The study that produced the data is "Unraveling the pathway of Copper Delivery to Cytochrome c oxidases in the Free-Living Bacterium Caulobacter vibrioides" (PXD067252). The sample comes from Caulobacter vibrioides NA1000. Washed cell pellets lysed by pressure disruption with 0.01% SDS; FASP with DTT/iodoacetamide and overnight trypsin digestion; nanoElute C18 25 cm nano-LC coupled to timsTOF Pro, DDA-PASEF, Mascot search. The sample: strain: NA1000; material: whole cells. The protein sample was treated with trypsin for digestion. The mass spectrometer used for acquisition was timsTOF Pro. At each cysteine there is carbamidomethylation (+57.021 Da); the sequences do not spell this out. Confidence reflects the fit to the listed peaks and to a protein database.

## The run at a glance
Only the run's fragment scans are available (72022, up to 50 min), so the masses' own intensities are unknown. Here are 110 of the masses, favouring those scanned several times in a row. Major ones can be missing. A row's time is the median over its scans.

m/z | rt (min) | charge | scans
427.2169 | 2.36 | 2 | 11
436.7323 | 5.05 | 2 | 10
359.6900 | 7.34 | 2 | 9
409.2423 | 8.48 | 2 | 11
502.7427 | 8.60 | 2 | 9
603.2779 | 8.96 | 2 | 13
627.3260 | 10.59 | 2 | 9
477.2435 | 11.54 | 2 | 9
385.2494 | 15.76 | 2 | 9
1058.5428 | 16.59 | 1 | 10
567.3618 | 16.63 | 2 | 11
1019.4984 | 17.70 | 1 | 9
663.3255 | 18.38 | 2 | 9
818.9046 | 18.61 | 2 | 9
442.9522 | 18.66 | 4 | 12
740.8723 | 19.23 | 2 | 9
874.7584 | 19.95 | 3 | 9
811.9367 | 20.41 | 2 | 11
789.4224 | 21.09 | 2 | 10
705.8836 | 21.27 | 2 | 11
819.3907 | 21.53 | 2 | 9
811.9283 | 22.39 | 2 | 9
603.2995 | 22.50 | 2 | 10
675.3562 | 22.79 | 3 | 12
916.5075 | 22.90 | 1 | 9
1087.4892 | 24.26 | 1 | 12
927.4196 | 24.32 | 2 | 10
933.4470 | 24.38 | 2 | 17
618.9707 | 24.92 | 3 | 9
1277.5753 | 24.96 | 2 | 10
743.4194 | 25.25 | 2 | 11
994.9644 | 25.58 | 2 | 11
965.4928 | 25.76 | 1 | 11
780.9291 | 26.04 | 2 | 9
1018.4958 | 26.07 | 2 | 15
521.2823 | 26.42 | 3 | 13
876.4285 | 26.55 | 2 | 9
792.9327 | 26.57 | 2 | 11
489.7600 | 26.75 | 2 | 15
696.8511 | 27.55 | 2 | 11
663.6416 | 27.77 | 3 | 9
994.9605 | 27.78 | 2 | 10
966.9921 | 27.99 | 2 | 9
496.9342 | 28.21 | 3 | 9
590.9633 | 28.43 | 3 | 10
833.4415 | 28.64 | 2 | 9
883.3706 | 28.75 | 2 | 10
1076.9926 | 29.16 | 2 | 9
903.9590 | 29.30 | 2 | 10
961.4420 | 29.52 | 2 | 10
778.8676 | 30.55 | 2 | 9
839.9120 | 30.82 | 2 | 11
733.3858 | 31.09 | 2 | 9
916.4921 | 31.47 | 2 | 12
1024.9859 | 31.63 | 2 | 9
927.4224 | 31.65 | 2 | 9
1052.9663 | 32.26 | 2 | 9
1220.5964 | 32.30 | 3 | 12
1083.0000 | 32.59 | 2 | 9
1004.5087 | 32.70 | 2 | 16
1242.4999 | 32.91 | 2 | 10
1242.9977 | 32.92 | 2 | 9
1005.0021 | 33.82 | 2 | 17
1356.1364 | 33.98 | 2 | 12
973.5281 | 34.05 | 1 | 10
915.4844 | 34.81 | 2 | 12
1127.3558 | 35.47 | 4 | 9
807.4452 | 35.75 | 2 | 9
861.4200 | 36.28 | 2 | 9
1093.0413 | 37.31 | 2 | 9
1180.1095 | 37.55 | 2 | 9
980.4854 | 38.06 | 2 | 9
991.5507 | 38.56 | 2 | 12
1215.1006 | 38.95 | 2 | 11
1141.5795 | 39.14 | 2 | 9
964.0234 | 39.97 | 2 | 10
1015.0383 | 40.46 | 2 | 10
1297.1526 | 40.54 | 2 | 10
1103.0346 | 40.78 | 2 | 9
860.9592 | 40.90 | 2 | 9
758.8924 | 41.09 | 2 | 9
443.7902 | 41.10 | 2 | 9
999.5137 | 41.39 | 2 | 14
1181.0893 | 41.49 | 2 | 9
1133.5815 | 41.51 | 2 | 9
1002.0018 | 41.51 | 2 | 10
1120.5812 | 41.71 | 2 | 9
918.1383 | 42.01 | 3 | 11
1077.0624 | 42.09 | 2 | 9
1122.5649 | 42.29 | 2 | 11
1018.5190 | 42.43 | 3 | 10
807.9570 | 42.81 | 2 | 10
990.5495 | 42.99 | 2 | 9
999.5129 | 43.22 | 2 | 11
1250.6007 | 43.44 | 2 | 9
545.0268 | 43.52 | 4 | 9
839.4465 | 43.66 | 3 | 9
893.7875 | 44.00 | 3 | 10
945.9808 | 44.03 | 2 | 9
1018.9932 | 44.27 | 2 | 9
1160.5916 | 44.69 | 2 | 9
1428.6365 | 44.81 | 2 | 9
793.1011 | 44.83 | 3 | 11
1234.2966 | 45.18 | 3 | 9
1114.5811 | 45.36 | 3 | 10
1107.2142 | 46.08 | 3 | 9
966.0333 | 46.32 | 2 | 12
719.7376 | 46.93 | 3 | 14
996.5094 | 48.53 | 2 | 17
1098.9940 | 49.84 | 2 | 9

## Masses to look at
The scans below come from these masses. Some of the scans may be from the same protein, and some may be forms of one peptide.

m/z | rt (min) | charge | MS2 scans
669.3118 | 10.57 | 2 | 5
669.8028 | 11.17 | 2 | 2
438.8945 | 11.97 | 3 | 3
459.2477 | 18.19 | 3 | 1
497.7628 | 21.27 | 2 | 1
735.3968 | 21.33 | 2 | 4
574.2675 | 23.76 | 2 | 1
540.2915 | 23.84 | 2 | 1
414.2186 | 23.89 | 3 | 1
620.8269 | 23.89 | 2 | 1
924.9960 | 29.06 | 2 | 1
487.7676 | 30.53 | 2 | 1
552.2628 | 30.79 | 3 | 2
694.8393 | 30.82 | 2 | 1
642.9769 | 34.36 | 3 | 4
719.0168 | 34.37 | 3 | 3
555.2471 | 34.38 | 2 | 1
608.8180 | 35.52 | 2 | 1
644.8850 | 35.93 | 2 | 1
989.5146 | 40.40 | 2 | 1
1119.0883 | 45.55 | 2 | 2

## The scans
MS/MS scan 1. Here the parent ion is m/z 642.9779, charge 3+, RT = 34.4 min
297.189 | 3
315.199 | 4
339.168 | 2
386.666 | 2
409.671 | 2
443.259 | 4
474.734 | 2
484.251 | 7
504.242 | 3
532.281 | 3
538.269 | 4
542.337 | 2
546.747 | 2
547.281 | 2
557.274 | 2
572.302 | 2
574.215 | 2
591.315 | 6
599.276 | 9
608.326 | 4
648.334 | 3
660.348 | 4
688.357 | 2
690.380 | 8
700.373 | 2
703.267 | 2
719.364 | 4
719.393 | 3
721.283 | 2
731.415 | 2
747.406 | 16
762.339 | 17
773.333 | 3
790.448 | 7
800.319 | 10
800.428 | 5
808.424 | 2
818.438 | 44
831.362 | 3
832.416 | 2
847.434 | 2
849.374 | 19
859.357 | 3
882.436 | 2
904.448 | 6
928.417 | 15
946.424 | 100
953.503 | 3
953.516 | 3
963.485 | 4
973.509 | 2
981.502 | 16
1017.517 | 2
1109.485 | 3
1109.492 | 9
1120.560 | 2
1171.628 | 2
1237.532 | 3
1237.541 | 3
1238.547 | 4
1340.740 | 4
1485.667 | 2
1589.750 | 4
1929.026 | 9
Peaks accounted for: y4 at 484.25; y5 at 599.28; y6 at 762.34; y7 at 849.37; y8 at 946.42; y9 at 1109.49; y11 at 1237.54; b3 at 315.20; b5 at 591.32; b6 at 690.38; b7 at 747.41; b8 at 818.44; b9 at 981.50; y7-18 at 831.36; y8-18 at 928.42; b3-18 at 297.19; b8-18 at 800.43; b9-18 at 963.49; a8 at 790.45; a9 at 953.50; y11 iso1 at 1238.55
Call: SKVEFVGAYPSYDEAHK (secure)

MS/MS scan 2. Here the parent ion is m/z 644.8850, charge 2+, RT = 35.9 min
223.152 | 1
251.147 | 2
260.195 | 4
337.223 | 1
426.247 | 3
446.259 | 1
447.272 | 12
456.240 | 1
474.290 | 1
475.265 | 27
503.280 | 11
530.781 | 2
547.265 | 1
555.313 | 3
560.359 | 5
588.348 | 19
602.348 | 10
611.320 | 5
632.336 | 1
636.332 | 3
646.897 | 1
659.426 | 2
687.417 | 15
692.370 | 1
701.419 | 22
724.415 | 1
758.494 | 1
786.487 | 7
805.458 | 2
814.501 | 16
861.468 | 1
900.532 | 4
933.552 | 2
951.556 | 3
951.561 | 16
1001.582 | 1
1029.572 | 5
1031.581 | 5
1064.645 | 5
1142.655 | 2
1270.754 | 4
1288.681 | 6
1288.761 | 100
Peaks accounted for: y2 at 260.20; y4 at 446.26; y5 at 503.28; y6 at 602.35; y7 at 701.42; y8 at 814.50; y9 at 951.56; y10 at 1064.65; b4 at 475.27; b5 at 588.35; b6 at 687.42; b7 at 786.49; b9 at 900.53; b10 at 1029.57; b11 at 1142.66; y9-18 at 933.55; a4 at 447.27; a6 at 659.43; a7 at 758.49; precursor at 1288.76
Call: (pyro)-QLLHIVVGGELK (secure)

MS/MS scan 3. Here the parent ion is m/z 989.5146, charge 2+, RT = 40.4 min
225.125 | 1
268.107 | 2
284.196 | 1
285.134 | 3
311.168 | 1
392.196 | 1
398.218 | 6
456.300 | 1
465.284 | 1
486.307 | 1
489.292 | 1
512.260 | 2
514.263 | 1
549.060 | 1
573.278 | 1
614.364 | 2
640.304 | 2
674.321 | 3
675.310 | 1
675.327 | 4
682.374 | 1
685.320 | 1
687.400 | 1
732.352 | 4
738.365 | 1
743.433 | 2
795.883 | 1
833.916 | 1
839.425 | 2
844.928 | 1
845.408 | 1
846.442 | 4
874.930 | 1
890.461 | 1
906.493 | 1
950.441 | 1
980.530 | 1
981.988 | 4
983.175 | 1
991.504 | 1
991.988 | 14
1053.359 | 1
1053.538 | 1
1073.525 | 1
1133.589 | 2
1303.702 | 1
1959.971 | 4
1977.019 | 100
Peaks accounted for: y4 at 486.31; y6 at 614.36; y10 at 1133.59; y12 at 1303.70; b2 at 285.13; b3 at 398.22; b4 at 512.26; b5 at 675.33; b6 at 732.35; b9 at 1073.53; b11-17^2 at 674.32; b13-17^2 at 738.37
Call: FHLNYGLLDYQGATPLR (secure)

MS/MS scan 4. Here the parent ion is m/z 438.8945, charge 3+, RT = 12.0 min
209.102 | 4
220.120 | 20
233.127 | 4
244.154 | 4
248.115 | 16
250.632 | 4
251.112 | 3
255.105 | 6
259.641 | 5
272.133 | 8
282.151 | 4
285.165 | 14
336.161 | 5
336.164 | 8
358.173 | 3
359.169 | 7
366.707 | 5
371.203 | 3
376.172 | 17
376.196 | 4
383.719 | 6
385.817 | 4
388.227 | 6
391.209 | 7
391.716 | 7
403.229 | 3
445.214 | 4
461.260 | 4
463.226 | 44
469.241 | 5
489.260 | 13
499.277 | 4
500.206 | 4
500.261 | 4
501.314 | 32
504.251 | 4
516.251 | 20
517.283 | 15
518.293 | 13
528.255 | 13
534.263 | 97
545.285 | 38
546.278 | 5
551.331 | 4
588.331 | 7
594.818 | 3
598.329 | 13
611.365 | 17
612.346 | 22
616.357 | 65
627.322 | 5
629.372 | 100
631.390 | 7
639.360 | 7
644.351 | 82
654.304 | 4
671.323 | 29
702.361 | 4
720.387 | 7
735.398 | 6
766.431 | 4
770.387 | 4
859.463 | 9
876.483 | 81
Peaks accounted for: y3 at 376.20; y4 at 463.23; y5 at 534.26; y6 at 671.32; y6^2 at 336.16; y7 at 770.39; b2 at 285.17; b4 at 545.29; b5 at 644.35; b6^2 at 391.21; y3-17 at 359.17; y4-18 at 445.21; y5-18 at 516.25; y6-17 at 654.30; b4-17 at 528.26; b5-17 at 627.32; a5 at 616.36
Call: QRPYVHASNSR (secure)

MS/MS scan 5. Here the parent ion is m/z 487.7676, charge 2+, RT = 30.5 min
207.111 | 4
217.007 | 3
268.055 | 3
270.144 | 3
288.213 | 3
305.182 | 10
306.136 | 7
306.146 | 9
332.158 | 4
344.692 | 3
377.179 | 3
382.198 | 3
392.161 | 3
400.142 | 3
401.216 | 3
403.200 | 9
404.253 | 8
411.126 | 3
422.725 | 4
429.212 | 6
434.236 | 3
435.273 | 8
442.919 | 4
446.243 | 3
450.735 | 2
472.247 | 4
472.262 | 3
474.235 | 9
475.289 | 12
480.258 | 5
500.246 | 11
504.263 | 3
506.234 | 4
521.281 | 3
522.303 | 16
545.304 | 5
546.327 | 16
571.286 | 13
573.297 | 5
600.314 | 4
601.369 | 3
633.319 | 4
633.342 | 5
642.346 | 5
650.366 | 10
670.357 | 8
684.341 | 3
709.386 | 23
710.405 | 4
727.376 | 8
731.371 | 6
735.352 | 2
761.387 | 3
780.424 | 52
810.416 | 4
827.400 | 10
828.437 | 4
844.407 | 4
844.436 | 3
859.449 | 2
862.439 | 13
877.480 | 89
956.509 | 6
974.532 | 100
Peaks accounted for: y3 at 305.18; y4 at 404.25; y5 at 475.29; y6 at 546.33; y7 at 709.39; y8 at 780.42; y9 at 877.48; b4 at 429.21; b5 at 500.25; b6 at 571.29; b7 at 670.36; b8 at 727.38; b9 at 828.44; y8-17^2 at 382.20; b9-18 at 810.42; a4 at 401.22; precursor at 974.53; AYA internal at 306.15; PAY internal at 332.16; PAYA internal at 403.20; PAYAA internal at 474.24
Call: PPAYAAVGTK (secure)

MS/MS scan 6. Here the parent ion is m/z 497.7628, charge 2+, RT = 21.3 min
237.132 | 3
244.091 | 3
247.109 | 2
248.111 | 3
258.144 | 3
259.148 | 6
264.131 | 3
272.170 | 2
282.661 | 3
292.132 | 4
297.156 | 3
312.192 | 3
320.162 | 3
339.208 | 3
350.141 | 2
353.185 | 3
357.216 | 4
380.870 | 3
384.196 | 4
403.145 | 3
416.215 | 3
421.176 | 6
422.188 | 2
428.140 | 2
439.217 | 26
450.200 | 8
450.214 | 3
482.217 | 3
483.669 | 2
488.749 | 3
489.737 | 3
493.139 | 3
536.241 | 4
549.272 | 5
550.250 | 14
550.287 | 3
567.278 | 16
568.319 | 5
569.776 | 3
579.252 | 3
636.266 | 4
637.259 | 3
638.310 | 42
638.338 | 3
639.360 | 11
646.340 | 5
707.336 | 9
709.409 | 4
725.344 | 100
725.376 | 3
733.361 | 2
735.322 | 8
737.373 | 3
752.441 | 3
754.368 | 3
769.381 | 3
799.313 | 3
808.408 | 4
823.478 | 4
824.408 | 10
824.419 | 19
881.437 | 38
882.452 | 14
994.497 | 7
Peaks accounted for: y3 at 439.22; y4 at 567.28; y5 at 638.31; y6 at 725.34; y7 at 824.42; y8 at 881.44; b4 at 357.22; y2-18 at 258.14; y3-17 at 422.19; y4-18 at 549.27; y4-17 at 550.25; y6-18 at 707.34; b4-18 at 339.21; precursor-18^2 at 488.75; QY internal at 292.13; SAQY internal at 450.20
Call: LGVSAQYEK (secure)
Probably co-isolated: TAALAAQPRP, charge 2, m/z 498.28; its peaks: y2 at 272.17; y5 at 568.32; y6 at 639.36; y7 at 752.44; y8 at 823.48

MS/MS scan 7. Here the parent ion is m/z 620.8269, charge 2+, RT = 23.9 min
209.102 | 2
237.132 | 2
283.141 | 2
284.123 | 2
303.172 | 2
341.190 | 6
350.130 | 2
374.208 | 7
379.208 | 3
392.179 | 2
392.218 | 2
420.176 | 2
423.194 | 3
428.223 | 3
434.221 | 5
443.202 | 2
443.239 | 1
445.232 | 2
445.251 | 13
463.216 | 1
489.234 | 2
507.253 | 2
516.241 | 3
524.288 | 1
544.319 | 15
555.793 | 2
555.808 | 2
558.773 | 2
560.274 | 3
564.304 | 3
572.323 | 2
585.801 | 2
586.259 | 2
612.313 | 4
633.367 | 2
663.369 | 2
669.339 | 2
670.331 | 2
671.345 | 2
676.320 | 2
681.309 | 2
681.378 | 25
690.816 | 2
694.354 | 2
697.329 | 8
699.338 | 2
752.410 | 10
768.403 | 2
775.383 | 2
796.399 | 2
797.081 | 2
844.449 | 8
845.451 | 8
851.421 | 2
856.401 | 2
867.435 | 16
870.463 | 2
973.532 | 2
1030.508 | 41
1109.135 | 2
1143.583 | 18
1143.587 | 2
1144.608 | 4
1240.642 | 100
Peaks accounted for: y5 at 445.25; y6 at 544.32; y7 at 681.38; y7^2 at 341.19; y8 at 752.41; y10 at 1030.51; y11 at 1143.59; b3 at 374.21; b4 at 489.23; b5 at 560.27; b6 at 697.33; b7 at 796.40; b8 at 867.44; b8^2 at 434.22; y5-17 at 428.22; a6 at 669.34; a7 at 768.40; precursor-17^2 at 612.31; precursor at 1240.64; AH internal at 209.10; AHVA internal at 379.21; LYD internal at 392.18; LYDA internal at 463.22
Call: PLYDAHVAAGAR (secure)

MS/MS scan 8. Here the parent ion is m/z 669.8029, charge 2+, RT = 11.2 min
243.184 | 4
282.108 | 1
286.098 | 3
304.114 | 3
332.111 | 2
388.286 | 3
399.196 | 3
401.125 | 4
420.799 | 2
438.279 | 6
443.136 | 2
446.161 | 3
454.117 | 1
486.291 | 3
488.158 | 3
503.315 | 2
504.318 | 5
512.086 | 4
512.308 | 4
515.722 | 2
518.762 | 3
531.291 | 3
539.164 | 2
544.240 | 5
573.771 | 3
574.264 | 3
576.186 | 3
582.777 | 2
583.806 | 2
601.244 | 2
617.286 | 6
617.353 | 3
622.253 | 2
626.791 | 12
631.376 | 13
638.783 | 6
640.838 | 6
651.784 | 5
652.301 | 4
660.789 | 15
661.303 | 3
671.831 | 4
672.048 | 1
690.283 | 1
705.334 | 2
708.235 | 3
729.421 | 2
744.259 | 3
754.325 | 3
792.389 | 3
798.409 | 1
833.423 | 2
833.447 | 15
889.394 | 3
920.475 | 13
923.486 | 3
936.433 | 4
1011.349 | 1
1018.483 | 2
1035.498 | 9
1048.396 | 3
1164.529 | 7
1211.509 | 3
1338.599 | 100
Peaks accounted for: y3 at 388.29; y4 at 503.32; y5 at 631.38; y7 at 833.45; y8 at 920.48; y9 at 1035.50; y10 at 1164.53; y10^2 at 582.78; b3 at 304.11; b7 at 708.24; y4-17 at 486.29; y9-17 at 1018.48; y10-18^2 at 573.77; y10-17^2 at 574.26; y11-18^2 at 617.29; b3-18 at 286.10; b4-18 at 401.13; b5-18 at 488.16; b6-17 at 576.19; precursor-18^2 at 660.79; precursor-17^2 at 661.30; precursor at 1338.60; SQ(deam)D internal at 332.11
Call: SSQ(deam)DSSDQDLKK (secure)

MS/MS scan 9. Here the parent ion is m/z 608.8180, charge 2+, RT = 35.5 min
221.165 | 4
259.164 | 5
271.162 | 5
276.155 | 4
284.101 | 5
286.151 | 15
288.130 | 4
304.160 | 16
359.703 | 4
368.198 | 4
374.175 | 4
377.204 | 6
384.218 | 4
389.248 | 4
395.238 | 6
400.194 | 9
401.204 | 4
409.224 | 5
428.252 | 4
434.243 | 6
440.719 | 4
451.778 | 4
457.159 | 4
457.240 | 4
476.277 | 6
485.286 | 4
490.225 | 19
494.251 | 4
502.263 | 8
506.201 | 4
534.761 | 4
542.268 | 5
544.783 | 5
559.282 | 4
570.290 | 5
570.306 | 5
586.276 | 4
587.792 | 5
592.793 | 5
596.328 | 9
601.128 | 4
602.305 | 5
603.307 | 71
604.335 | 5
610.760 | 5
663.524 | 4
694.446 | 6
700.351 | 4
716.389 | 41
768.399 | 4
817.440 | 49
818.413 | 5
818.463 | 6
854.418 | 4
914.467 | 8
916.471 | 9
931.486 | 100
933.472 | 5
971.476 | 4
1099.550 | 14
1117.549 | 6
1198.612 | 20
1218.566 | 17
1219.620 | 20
Peaks accounted for: y2 at 304.16; y4 at 490.23; y5 at 603.31; y6 at 716.39; y7 at 817.44; y7^2 at 409.22; y8 at 931.49; y9 at 1117.55; y9^2 at 559.28; b2 at 286.15; b3 at 400.19; y5-17 at 586.28; y8-17 at 914.47; y8-18^2 at 457.24; y9-18 at 1099.55; b5-18 at 596.33
Call: VWNTLLADER (secure)

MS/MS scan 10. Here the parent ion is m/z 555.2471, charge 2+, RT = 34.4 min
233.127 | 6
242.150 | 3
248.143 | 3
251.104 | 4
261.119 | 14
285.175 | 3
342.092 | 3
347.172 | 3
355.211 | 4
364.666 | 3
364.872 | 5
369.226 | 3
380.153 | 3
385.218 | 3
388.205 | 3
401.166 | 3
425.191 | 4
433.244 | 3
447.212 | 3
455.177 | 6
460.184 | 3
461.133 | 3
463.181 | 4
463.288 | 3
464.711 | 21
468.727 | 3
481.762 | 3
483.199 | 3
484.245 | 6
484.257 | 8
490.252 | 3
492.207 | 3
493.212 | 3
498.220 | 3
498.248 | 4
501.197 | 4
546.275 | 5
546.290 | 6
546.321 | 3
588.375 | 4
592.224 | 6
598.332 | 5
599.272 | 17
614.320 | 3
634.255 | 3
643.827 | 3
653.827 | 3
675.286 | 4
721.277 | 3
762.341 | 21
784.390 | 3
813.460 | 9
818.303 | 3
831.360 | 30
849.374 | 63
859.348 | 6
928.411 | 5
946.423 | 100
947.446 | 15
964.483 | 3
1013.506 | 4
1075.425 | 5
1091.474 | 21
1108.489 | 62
Compared with scan 1, the neutral mass is about 817.43 Da lighter. The peaks in common include scan 1's y4, y5, y6, y7 and y8.
Peaks accounted for: y3 at 355.21; y4 at 484.26; y5 at 599.27; y6 at 762.34; y7 at 849.37; y7^2 at 425.19; y8 at 946.42; b2 at 261.12; y7-18 at 831.36; y8-18 at 928.41; y8-18^2 at 464.71; b4-18 at 493.21; a2 at 233.13; SY internal at 251.10; PSYD internal at 463.18; PSYDE internal at 592.22
Call: YPSYDEAHK (secure)

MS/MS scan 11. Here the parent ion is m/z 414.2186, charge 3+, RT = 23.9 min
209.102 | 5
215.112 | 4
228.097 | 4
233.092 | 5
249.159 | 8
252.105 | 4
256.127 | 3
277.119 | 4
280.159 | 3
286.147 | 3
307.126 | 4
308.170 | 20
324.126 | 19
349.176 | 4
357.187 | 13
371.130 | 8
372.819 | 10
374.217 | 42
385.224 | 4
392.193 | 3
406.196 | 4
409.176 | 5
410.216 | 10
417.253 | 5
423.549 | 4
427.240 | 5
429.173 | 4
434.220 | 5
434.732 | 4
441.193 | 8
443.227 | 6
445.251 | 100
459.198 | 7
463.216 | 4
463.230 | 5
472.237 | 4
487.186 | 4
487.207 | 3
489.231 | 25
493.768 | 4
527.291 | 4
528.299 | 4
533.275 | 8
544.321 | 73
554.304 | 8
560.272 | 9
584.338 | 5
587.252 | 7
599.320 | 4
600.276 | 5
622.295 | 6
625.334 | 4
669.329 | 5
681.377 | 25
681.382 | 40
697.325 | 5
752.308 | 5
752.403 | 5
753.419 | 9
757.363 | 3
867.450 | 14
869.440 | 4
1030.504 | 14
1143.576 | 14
Same neutral mass as scan 7, in a different charge state and at about the same time. Shared peaks include that scan's b8, b8^2, y5, y6, y7, y8, y10 and y11.
Peaks accounted for: y4 at 374.22; y5 at 445.25; y6 at 544.32; y7 at 681.38; y8 at 752.40; y10 at 1030.50; y11 at 1143.58; b4 at 489.23; b5 at 560.27; b6 at 697.33; b6^2 at 349.18; b8 at 867.45; b8^2 at 434.22; y3-17 at 286.15; y4-17 at 357.19; y6-17 at 527.29; a6 at 669.33; AH internal at 209.10; AHV internal at 308.17; LYDA internal at 463.22
Call: PLYDAHVAAGAR (secure)

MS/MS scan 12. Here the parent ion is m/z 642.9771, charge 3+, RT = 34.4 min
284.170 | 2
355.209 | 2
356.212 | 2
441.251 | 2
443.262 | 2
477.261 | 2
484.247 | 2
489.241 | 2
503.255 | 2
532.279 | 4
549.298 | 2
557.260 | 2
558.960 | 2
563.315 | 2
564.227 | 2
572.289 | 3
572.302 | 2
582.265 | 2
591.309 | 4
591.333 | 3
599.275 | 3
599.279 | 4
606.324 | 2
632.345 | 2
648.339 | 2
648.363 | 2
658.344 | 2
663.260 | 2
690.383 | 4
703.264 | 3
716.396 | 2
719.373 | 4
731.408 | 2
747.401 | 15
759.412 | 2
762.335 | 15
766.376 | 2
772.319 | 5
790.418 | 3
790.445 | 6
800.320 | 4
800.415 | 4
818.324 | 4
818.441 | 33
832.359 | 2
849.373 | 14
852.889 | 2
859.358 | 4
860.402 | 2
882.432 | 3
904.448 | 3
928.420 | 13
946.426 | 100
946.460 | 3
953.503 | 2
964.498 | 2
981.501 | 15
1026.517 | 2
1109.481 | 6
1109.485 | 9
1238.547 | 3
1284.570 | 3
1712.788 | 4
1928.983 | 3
Same precursor as scan 1 and at about the same time. The peaks in common include scan 1's b8, b9, y4, y5, y6, y7, y8 and y9.
Peaks accounted for: y2 at 284.17; y3 at 355.21; y4 at 484.25; y5 at 599.28; y6 at 762.34; y7 at 849.37; y8 at 946.43; y9 at 1109.49; b5 at 591.31; b6 at 690.38; b7 at 747.40; b8 at 818.44; b9 at 981.50; y7-17 at 832.36; y8-18 at 928.42; b8-18 at 800.42; a5 at 563.32; a8 at 790.45; a9 at 953.50; PSYDEA internal at 663.26
Call: SKVEFVGAYPSYDEAHK (secure)

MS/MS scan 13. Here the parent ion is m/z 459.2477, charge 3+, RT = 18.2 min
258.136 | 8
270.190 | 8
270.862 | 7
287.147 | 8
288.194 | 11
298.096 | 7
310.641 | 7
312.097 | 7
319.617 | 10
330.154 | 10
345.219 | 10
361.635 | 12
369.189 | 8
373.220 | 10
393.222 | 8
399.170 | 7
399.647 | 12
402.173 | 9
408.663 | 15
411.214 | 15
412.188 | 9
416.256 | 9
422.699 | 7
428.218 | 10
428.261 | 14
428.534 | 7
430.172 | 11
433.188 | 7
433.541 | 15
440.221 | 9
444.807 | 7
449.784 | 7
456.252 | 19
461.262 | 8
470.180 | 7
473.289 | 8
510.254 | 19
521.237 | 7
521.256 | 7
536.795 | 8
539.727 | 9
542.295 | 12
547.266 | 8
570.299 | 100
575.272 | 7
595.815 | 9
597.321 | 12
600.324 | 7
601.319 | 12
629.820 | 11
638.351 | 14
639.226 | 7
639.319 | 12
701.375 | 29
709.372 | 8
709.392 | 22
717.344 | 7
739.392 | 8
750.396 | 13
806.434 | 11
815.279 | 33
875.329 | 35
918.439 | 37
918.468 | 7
Peaks accounted for: y4 at 510.25; y5 at 638.35; y6 at 709.39; y7 at 806.43; b2 at 270.19; b4 at 456.25; b5 at 570.30; a4 at 428.26
Call: IRGENPAKSFEK (secure)

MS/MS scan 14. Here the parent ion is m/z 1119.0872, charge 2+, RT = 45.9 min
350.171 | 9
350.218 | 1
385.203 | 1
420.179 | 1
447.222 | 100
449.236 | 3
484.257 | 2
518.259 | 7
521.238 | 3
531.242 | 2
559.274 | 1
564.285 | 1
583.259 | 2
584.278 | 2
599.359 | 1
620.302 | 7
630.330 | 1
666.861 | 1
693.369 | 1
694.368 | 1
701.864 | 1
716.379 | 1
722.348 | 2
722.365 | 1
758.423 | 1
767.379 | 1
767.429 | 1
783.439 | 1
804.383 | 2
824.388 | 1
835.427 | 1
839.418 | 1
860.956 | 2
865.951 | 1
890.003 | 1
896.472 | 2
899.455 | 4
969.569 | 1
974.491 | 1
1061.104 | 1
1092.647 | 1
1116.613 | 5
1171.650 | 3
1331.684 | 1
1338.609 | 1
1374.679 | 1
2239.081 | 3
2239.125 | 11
Peaks accounted for: y3 at 350.17; y4 at 447.22; y5 at 518.26; y7 at 722.35; y8 at 835.43; y11 at 1116.61; b7 at 620.30; b9 at 804.38; b11 at 974.49; b14 at 1331.68; b10-18 at 899.46
Call: VTSGGFAPSLGFPIAIGFAPPAY (probable)

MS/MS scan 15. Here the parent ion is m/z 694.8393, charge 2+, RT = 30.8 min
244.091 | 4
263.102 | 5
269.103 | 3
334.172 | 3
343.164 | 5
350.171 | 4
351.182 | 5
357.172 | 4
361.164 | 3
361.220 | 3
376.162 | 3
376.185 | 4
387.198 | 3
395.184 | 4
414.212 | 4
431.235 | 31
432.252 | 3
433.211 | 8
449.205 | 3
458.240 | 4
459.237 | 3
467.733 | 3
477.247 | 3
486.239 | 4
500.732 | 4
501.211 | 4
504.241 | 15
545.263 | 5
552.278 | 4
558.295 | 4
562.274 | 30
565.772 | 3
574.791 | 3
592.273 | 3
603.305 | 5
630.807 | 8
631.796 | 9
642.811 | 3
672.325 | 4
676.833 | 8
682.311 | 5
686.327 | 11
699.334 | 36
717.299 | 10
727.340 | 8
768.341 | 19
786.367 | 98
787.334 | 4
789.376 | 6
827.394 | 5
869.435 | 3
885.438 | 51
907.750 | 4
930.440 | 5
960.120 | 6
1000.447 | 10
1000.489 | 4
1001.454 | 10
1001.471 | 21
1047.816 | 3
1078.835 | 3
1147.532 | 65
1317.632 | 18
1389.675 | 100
Peaks accounted for: y4 at 431.24; y5 at 562.27; y6 at 699.33; y6^2 at 350.17; y7 at 786.37; y8 at 885.44; y9 at 1000.45; y9^2 at 500.73; y10 at 1147.53; y11^2 at 630.81; y12 at 1317.63; b5 at 504.24; b6 at 603.31; b8 at 827.39; b8^2 at 414.21; y6-17 at 682.31; b5-18 at 486.24; b7-18 at 672.33; precursor-17^2 at 686.33; FD internal at 263.10; HM internal at 269.10; LFD internal at 376.19; FDVS internal at 449.21; y9 iso1 at 1001.45
Call: AGLFDVSHMGQAR (secure)

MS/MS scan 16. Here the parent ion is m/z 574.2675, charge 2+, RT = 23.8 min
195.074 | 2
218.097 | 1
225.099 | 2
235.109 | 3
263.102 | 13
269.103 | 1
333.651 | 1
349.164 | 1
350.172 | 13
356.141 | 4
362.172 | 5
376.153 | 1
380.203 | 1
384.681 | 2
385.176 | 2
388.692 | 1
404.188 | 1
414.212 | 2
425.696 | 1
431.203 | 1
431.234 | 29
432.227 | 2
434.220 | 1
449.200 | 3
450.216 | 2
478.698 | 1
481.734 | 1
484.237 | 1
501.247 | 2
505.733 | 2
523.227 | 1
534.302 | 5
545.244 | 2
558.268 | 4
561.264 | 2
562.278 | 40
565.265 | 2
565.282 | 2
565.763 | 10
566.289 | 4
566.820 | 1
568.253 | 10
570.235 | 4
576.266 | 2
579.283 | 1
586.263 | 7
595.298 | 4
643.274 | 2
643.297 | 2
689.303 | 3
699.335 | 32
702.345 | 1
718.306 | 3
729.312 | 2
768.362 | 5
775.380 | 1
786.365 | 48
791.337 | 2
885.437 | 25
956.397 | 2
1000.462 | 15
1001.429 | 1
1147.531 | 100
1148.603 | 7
Against scan 15, the neutral mass is about 241.14 Da lighter. Shared peaks include scan 15's y4, y5, y6, y6^2, y7, y8 and y9. Shifted by that mass: that scan's b5 to 263.10 (b2 here), b8 to 586.26 (b5 here).
Peaks accounted for: y4 at 431.23; y5 at 562.28; y6 at 699.34; y6^2 at 350.17; y7 at 786.37; y8 at 885.44; y9 at 1000.46; b2 at 263.10; b3 at 362.17; b4 at 449.20; b5 at 586.26; y4-17 at 414.21; y5-17 at 545.24; y7-18 at 768.36; y7-18^2 at 384.68; y7-17^2 at 385.18; y8-18^2 at 434.22; b5-18 at 568.25; b9-17 at 956.40; b9-17^2 at 478.70; a2 at 235.11; a5 at 558.27; precursor-18^2 at 565.27; precursor-17^2 at 565.76; precursor at 1147.53; SH internal at 225.10; SHM internal at 356.14
Call: FDVSHMGQAR (secure)

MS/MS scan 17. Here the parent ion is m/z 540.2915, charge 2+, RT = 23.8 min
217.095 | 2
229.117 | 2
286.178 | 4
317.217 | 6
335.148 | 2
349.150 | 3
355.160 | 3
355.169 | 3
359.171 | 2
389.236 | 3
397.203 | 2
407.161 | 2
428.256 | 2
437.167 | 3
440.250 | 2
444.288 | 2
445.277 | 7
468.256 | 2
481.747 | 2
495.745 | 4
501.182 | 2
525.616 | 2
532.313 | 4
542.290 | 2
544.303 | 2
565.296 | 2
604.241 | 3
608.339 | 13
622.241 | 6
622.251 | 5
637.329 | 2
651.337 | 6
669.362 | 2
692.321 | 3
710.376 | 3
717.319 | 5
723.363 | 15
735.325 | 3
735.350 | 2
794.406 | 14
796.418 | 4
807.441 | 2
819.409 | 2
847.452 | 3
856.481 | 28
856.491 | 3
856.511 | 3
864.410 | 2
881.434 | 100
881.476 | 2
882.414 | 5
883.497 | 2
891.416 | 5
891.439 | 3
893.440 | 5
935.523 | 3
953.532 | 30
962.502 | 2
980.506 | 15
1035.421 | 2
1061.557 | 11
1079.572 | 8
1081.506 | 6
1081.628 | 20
Peaks accounted for: y3 at 317.22; y4 at 445.28; y5 at 608.34; y6 at 723.36; y7 at 794.41; y8 at 881.43; y9 at 980.51; b3 at 286.18; y4-17 at 428.26; y8-17 at 864.41; y9-18 at 962.50; y9-18^2 at 481.75; precursor at 1079.57; YQG internal at 349.15; SADY internal at 437.17
Call: VVSADYQGLK (secure)

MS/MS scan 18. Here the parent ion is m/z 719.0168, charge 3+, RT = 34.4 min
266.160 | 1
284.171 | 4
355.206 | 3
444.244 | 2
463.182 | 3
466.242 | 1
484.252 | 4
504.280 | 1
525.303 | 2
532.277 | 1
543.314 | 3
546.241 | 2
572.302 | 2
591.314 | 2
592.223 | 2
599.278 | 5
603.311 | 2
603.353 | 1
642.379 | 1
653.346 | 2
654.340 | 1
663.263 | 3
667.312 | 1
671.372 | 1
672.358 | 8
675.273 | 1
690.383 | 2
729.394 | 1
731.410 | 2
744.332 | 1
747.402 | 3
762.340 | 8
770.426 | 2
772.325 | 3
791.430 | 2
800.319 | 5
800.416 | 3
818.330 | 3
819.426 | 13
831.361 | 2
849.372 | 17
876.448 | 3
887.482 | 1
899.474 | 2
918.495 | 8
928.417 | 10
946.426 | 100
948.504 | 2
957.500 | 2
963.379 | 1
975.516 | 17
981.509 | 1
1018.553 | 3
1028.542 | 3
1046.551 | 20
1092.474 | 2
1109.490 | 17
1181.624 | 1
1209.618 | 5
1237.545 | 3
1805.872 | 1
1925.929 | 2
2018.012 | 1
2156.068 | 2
Compared with scan 1, this peptide measures about 228.12 Da heavier. Shared peaks include that scan's y4, y5, y6, y7, y8, y9 and y11. Moved by the same mass: that scan's b3 to 543.31 (b5 here), b5 to 819.43 (b7 here), b6 to 918.50 (b8 here), b7 to 975.52 (b9 here), b8 to 1046.55 (b10 here).
Peaks accounted for: y2 at 284.17; y3 at 355.21; y4 at 484.25; y5 at 599.28; y6 at 762.34; y7 at 849.37; y8 at 946.43; y9 at 1109.49; y11 at 1237.55; b4 at 444.24; b5 at 543.31; b6 at 672.36; b7 at 819.43; b8 at 918.50; b9 at 975.52; b10 at 1046.55; b11 at 1209.62; y2-18 at 266.16; y4-18 at 466.24; y6-18 at 744.33; y7-18 at 831.36; y8-18 at 928.42; y9-17 at 1092.47; y9-18^2 at 546.24; b5-18 at 525.30; b6-18 at 654.34; b9-18 at 957.50; b10-18 at 1028.54; a7 at 791.43; a10 at 1018.55; a11 at 1181.62; PSYD internal at 463.18; KVEF internal at 504.28; PSYDE internal at 592.22; PSYDEA internal at 663.26
Call: DLSKVEFVGAYPSYDEAHK (secure)

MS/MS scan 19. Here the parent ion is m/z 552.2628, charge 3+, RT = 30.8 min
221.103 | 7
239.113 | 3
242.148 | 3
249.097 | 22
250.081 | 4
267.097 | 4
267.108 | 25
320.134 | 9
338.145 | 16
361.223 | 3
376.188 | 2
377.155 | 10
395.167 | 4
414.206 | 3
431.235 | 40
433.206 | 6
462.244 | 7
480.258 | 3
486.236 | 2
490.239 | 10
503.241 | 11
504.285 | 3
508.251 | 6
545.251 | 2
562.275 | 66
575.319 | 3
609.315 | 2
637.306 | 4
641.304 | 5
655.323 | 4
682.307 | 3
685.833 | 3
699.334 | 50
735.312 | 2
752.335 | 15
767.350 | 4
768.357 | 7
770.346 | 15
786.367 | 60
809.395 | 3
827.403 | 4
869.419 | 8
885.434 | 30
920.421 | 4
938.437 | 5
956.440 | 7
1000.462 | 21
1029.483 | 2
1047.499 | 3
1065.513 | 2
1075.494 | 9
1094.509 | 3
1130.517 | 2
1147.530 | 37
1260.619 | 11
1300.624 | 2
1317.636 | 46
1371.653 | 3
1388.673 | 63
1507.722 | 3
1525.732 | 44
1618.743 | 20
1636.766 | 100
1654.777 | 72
Against scan 15, the neutral mass is about 266.10 Da heavier. The peaks in common include that scan's y4, y5, y6, y7, y8, y9, y10 and y12. Moved by the same mass: that scan's b5 to 770.35 (b7 here), b6 to 869.42 (b8 here).
Peaks accounted for: y4 at 431.24; y5 at 562.28; y6 at 699.33; y7 at 786.37; y8 at 885.43; y9 at 1000.46; y10 at 1147.53; y11 at 1260.62; y12 at 1317.64; y13 at 1388.67; y14 at 1525.73; b2 at 267.11; b3 at 338.15; b4 at 395.17; b5 at 508.25; b6 at 655.32; b7 at 770.35; b8 at 869.42; b9 at 956.44; y4-17 at 414.21; y5-17 at 545.25; y6-17 at 682.31; y7-18 at 768.36; y13-17 at 1371.65; y13-18^2 at 685.83; y14-18 at 1507.72; b2-18 at 249.10; b3-18 at 320.13; b4-18 at 377.16; b5-18 at 490.24; b6-18 at 637.31; b7-18 at 752.34; b9-18 at 938.44; b10-18 at 1075.49; a2 at 239.11; a5 at 480.26; precursor at 1654.78; AGL internal at 242.15; LFD internal at 376.19; GLFD internal at 433.21
Call: EHAGLFDVSHMGQAR (secure)

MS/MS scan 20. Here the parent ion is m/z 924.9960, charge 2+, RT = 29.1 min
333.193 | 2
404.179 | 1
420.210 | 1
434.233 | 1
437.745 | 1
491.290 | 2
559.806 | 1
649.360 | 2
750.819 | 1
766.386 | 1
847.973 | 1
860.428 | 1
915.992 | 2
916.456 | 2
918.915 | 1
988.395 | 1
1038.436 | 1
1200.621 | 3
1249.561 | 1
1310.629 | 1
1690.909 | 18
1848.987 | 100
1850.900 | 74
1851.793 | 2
Peaks accounted for: y2 at 333.19; y3 at 434.23; y11 at 1200.62; y16 at 1690.91; b7 at 649.36; precursor-18^2 at 915.99; precursor at 1848.99
Call: ASPPPAKPASAPTEITWK (uncertain)

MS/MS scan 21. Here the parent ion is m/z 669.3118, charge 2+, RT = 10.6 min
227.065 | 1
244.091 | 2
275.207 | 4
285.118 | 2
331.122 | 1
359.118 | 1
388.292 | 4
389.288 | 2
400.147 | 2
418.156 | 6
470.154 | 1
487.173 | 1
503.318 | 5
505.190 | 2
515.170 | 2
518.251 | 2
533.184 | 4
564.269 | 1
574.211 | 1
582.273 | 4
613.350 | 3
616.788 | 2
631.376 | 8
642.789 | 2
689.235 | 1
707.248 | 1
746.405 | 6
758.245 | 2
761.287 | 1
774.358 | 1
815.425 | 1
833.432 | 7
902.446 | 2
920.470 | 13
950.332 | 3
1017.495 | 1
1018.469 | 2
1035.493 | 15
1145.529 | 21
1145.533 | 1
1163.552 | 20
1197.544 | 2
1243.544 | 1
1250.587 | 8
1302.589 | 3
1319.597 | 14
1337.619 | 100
Compared with scan 8, this peptide measures about 0.98 Da lighter. Shared peaks include that scan's y3, y4, y5, y7, y8 and y9. Moved by the same mass: scan 8's b7 to 707.25, y10 to 1163.55.
Peaks accounted for: y2 at 275.21; y3 at 388.29; y4 at 503.32; y5 at 631.38; y6 at 746.41; y7 at 833.43; y8 at 920.47; y9 at 1035.49; y9^2 at 518.25; y10 at 1163.55; y11 at 1250.59; b4 at 418.16; b5 at 505.19; b7 at 707.25; b9 at 950.33; y7-18 at 815.43; y9-17 at 1018.47; y10-18 at 1145.53; y11-18^2 at 616.79; b3-18 at 285.12; b4-18 at 400.15; b5-18 at 487.17; b6-18 at 574.21; b7-18 at 689.24; precursor at 1337.62; QD internal at 244.09; SQD internal at 331.12; DQD internal at 359.12
Call: SSQDSSDQDLKK (secure)

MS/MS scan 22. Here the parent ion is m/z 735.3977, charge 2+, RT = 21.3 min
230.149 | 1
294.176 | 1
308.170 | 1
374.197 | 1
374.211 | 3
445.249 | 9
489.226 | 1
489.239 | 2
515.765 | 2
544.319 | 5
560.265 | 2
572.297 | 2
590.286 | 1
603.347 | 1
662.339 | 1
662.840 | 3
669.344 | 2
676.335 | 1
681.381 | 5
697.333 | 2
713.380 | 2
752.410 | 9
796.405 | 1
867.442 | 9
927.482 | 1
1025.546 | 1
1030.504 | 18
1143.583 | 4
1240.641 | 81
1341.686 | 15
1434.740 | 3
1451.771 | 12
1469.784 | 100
Against scan 7, this peptide measures about 229.14 Da heavier. The peaks in common include scan 7's y5, y6, y7, y8, y10 and y11. Moved by the same mass: that scan's b3 to 603.35 (b5 here), b7 to 1025.55 (b9 here).
Peaks accounted for: y4 at 374.21; y5 at 445.25; y6 at 544.32; y7 at 681.38; y8 at 752.41; y9 at 867.44; y10 at 1030.50; y10^2 at 515.77; y11 at 1143.58; y11^2 at 572.30; y12 at 1240.64; y13 at 1341.69; b2 at 230.15; b5 at 603.35; b9 at 1025.55; y13-18^2 at 662.34; y13-17^2 at 662.84; precursor at 1469.78; AHV internal at 308.17; PLYDAH internal at 697.33
Call: KTPLYDAHVAAGAR (secure)

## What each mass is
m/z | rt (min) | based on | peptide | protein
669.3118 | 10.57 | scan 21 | SSQDSSDQDLKK | gcvT
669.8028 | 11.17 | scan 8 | SSQ(deam)DSSDQDLKK | gcvT
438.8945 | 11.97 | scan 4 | QRPYVHASNSR | CC_0911
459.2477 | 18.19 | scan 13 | IRGENPAKSFEK | gcvT
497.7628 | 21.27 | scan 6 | LGVSAQYEK | CC_0911
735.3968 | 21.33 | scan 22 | KTPLYDAHVAAGAR | gcvT
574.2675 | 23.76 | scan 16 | FDVSHMGQAR | gcvT
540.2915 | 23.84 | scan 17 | VVSADYQGLK | gcvT
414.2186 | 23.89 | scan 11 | PLYDAHVAAGAR | gcvT
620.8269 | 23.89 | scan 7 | PLYDAHVAAGAR | gcvT
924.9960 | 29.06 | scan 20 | ASPPPAKPASAPTEITWK (uncertain) | CC_0911, if the peptide is right
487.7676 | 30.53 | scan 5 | PPAYAAVGTK | gcvT
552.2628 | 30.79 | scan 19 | EHAGLFDVSHMGQAR | gcvT
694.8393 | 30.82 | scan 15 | AGLFDVSHMGQAR | gcvT
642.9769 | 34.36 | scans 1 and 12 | SKVEFVGAYPSYDEAHK | Inositol monophosphatase (A0A0H3C6H7)
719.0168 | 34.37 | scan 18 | DLSKVEFVGAYPSYDEAHK | Inositol monophosphatase (A0A0H3C6H7)
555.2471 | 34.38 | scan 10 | YPSYDEAHK | Inositol monophosphatase (A0A0H3C6H7)
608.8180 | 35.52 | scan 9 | VWNTLLADER | gcvT
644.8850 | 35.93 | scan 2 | (pyro)-QLLHIVVGGELK | Inositol monophosphatase (A0A0H3C6H7)
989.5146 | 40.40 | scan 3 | FHLNYGLLDYQGATPLR | CC_0911
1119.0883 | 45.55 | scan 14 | VTSGGFAPSLGFPIAIGFAPPAY | gcvT

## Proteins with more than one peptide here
- Scans 1, 2, 10, 12 and 18: 4 peptides of Inositol monophosphatase (CCNA_00309, A0A0H3C6H7). These scans cover residues 8-19 and 28-46 of its 77 residues.
- Scans 3, 4 and 6: 3 peptides of Uncharacterized protein CC_0911 (CC_0911, P33976). These scans cover residues 242-250, 323-333 and 458-474 of its 493 residues. Scan 20 may belong here too.
- Scans 5, 7, 8, 9, 11, 13, 14, 15, 16, 17, 19, 21 and 22: 11 peptides of aminomethyltransferase (gcvT, A0A0H3CD57). These scans cover residues 2-26, 52-88, 214-223 and 319-347 of its 375 residues.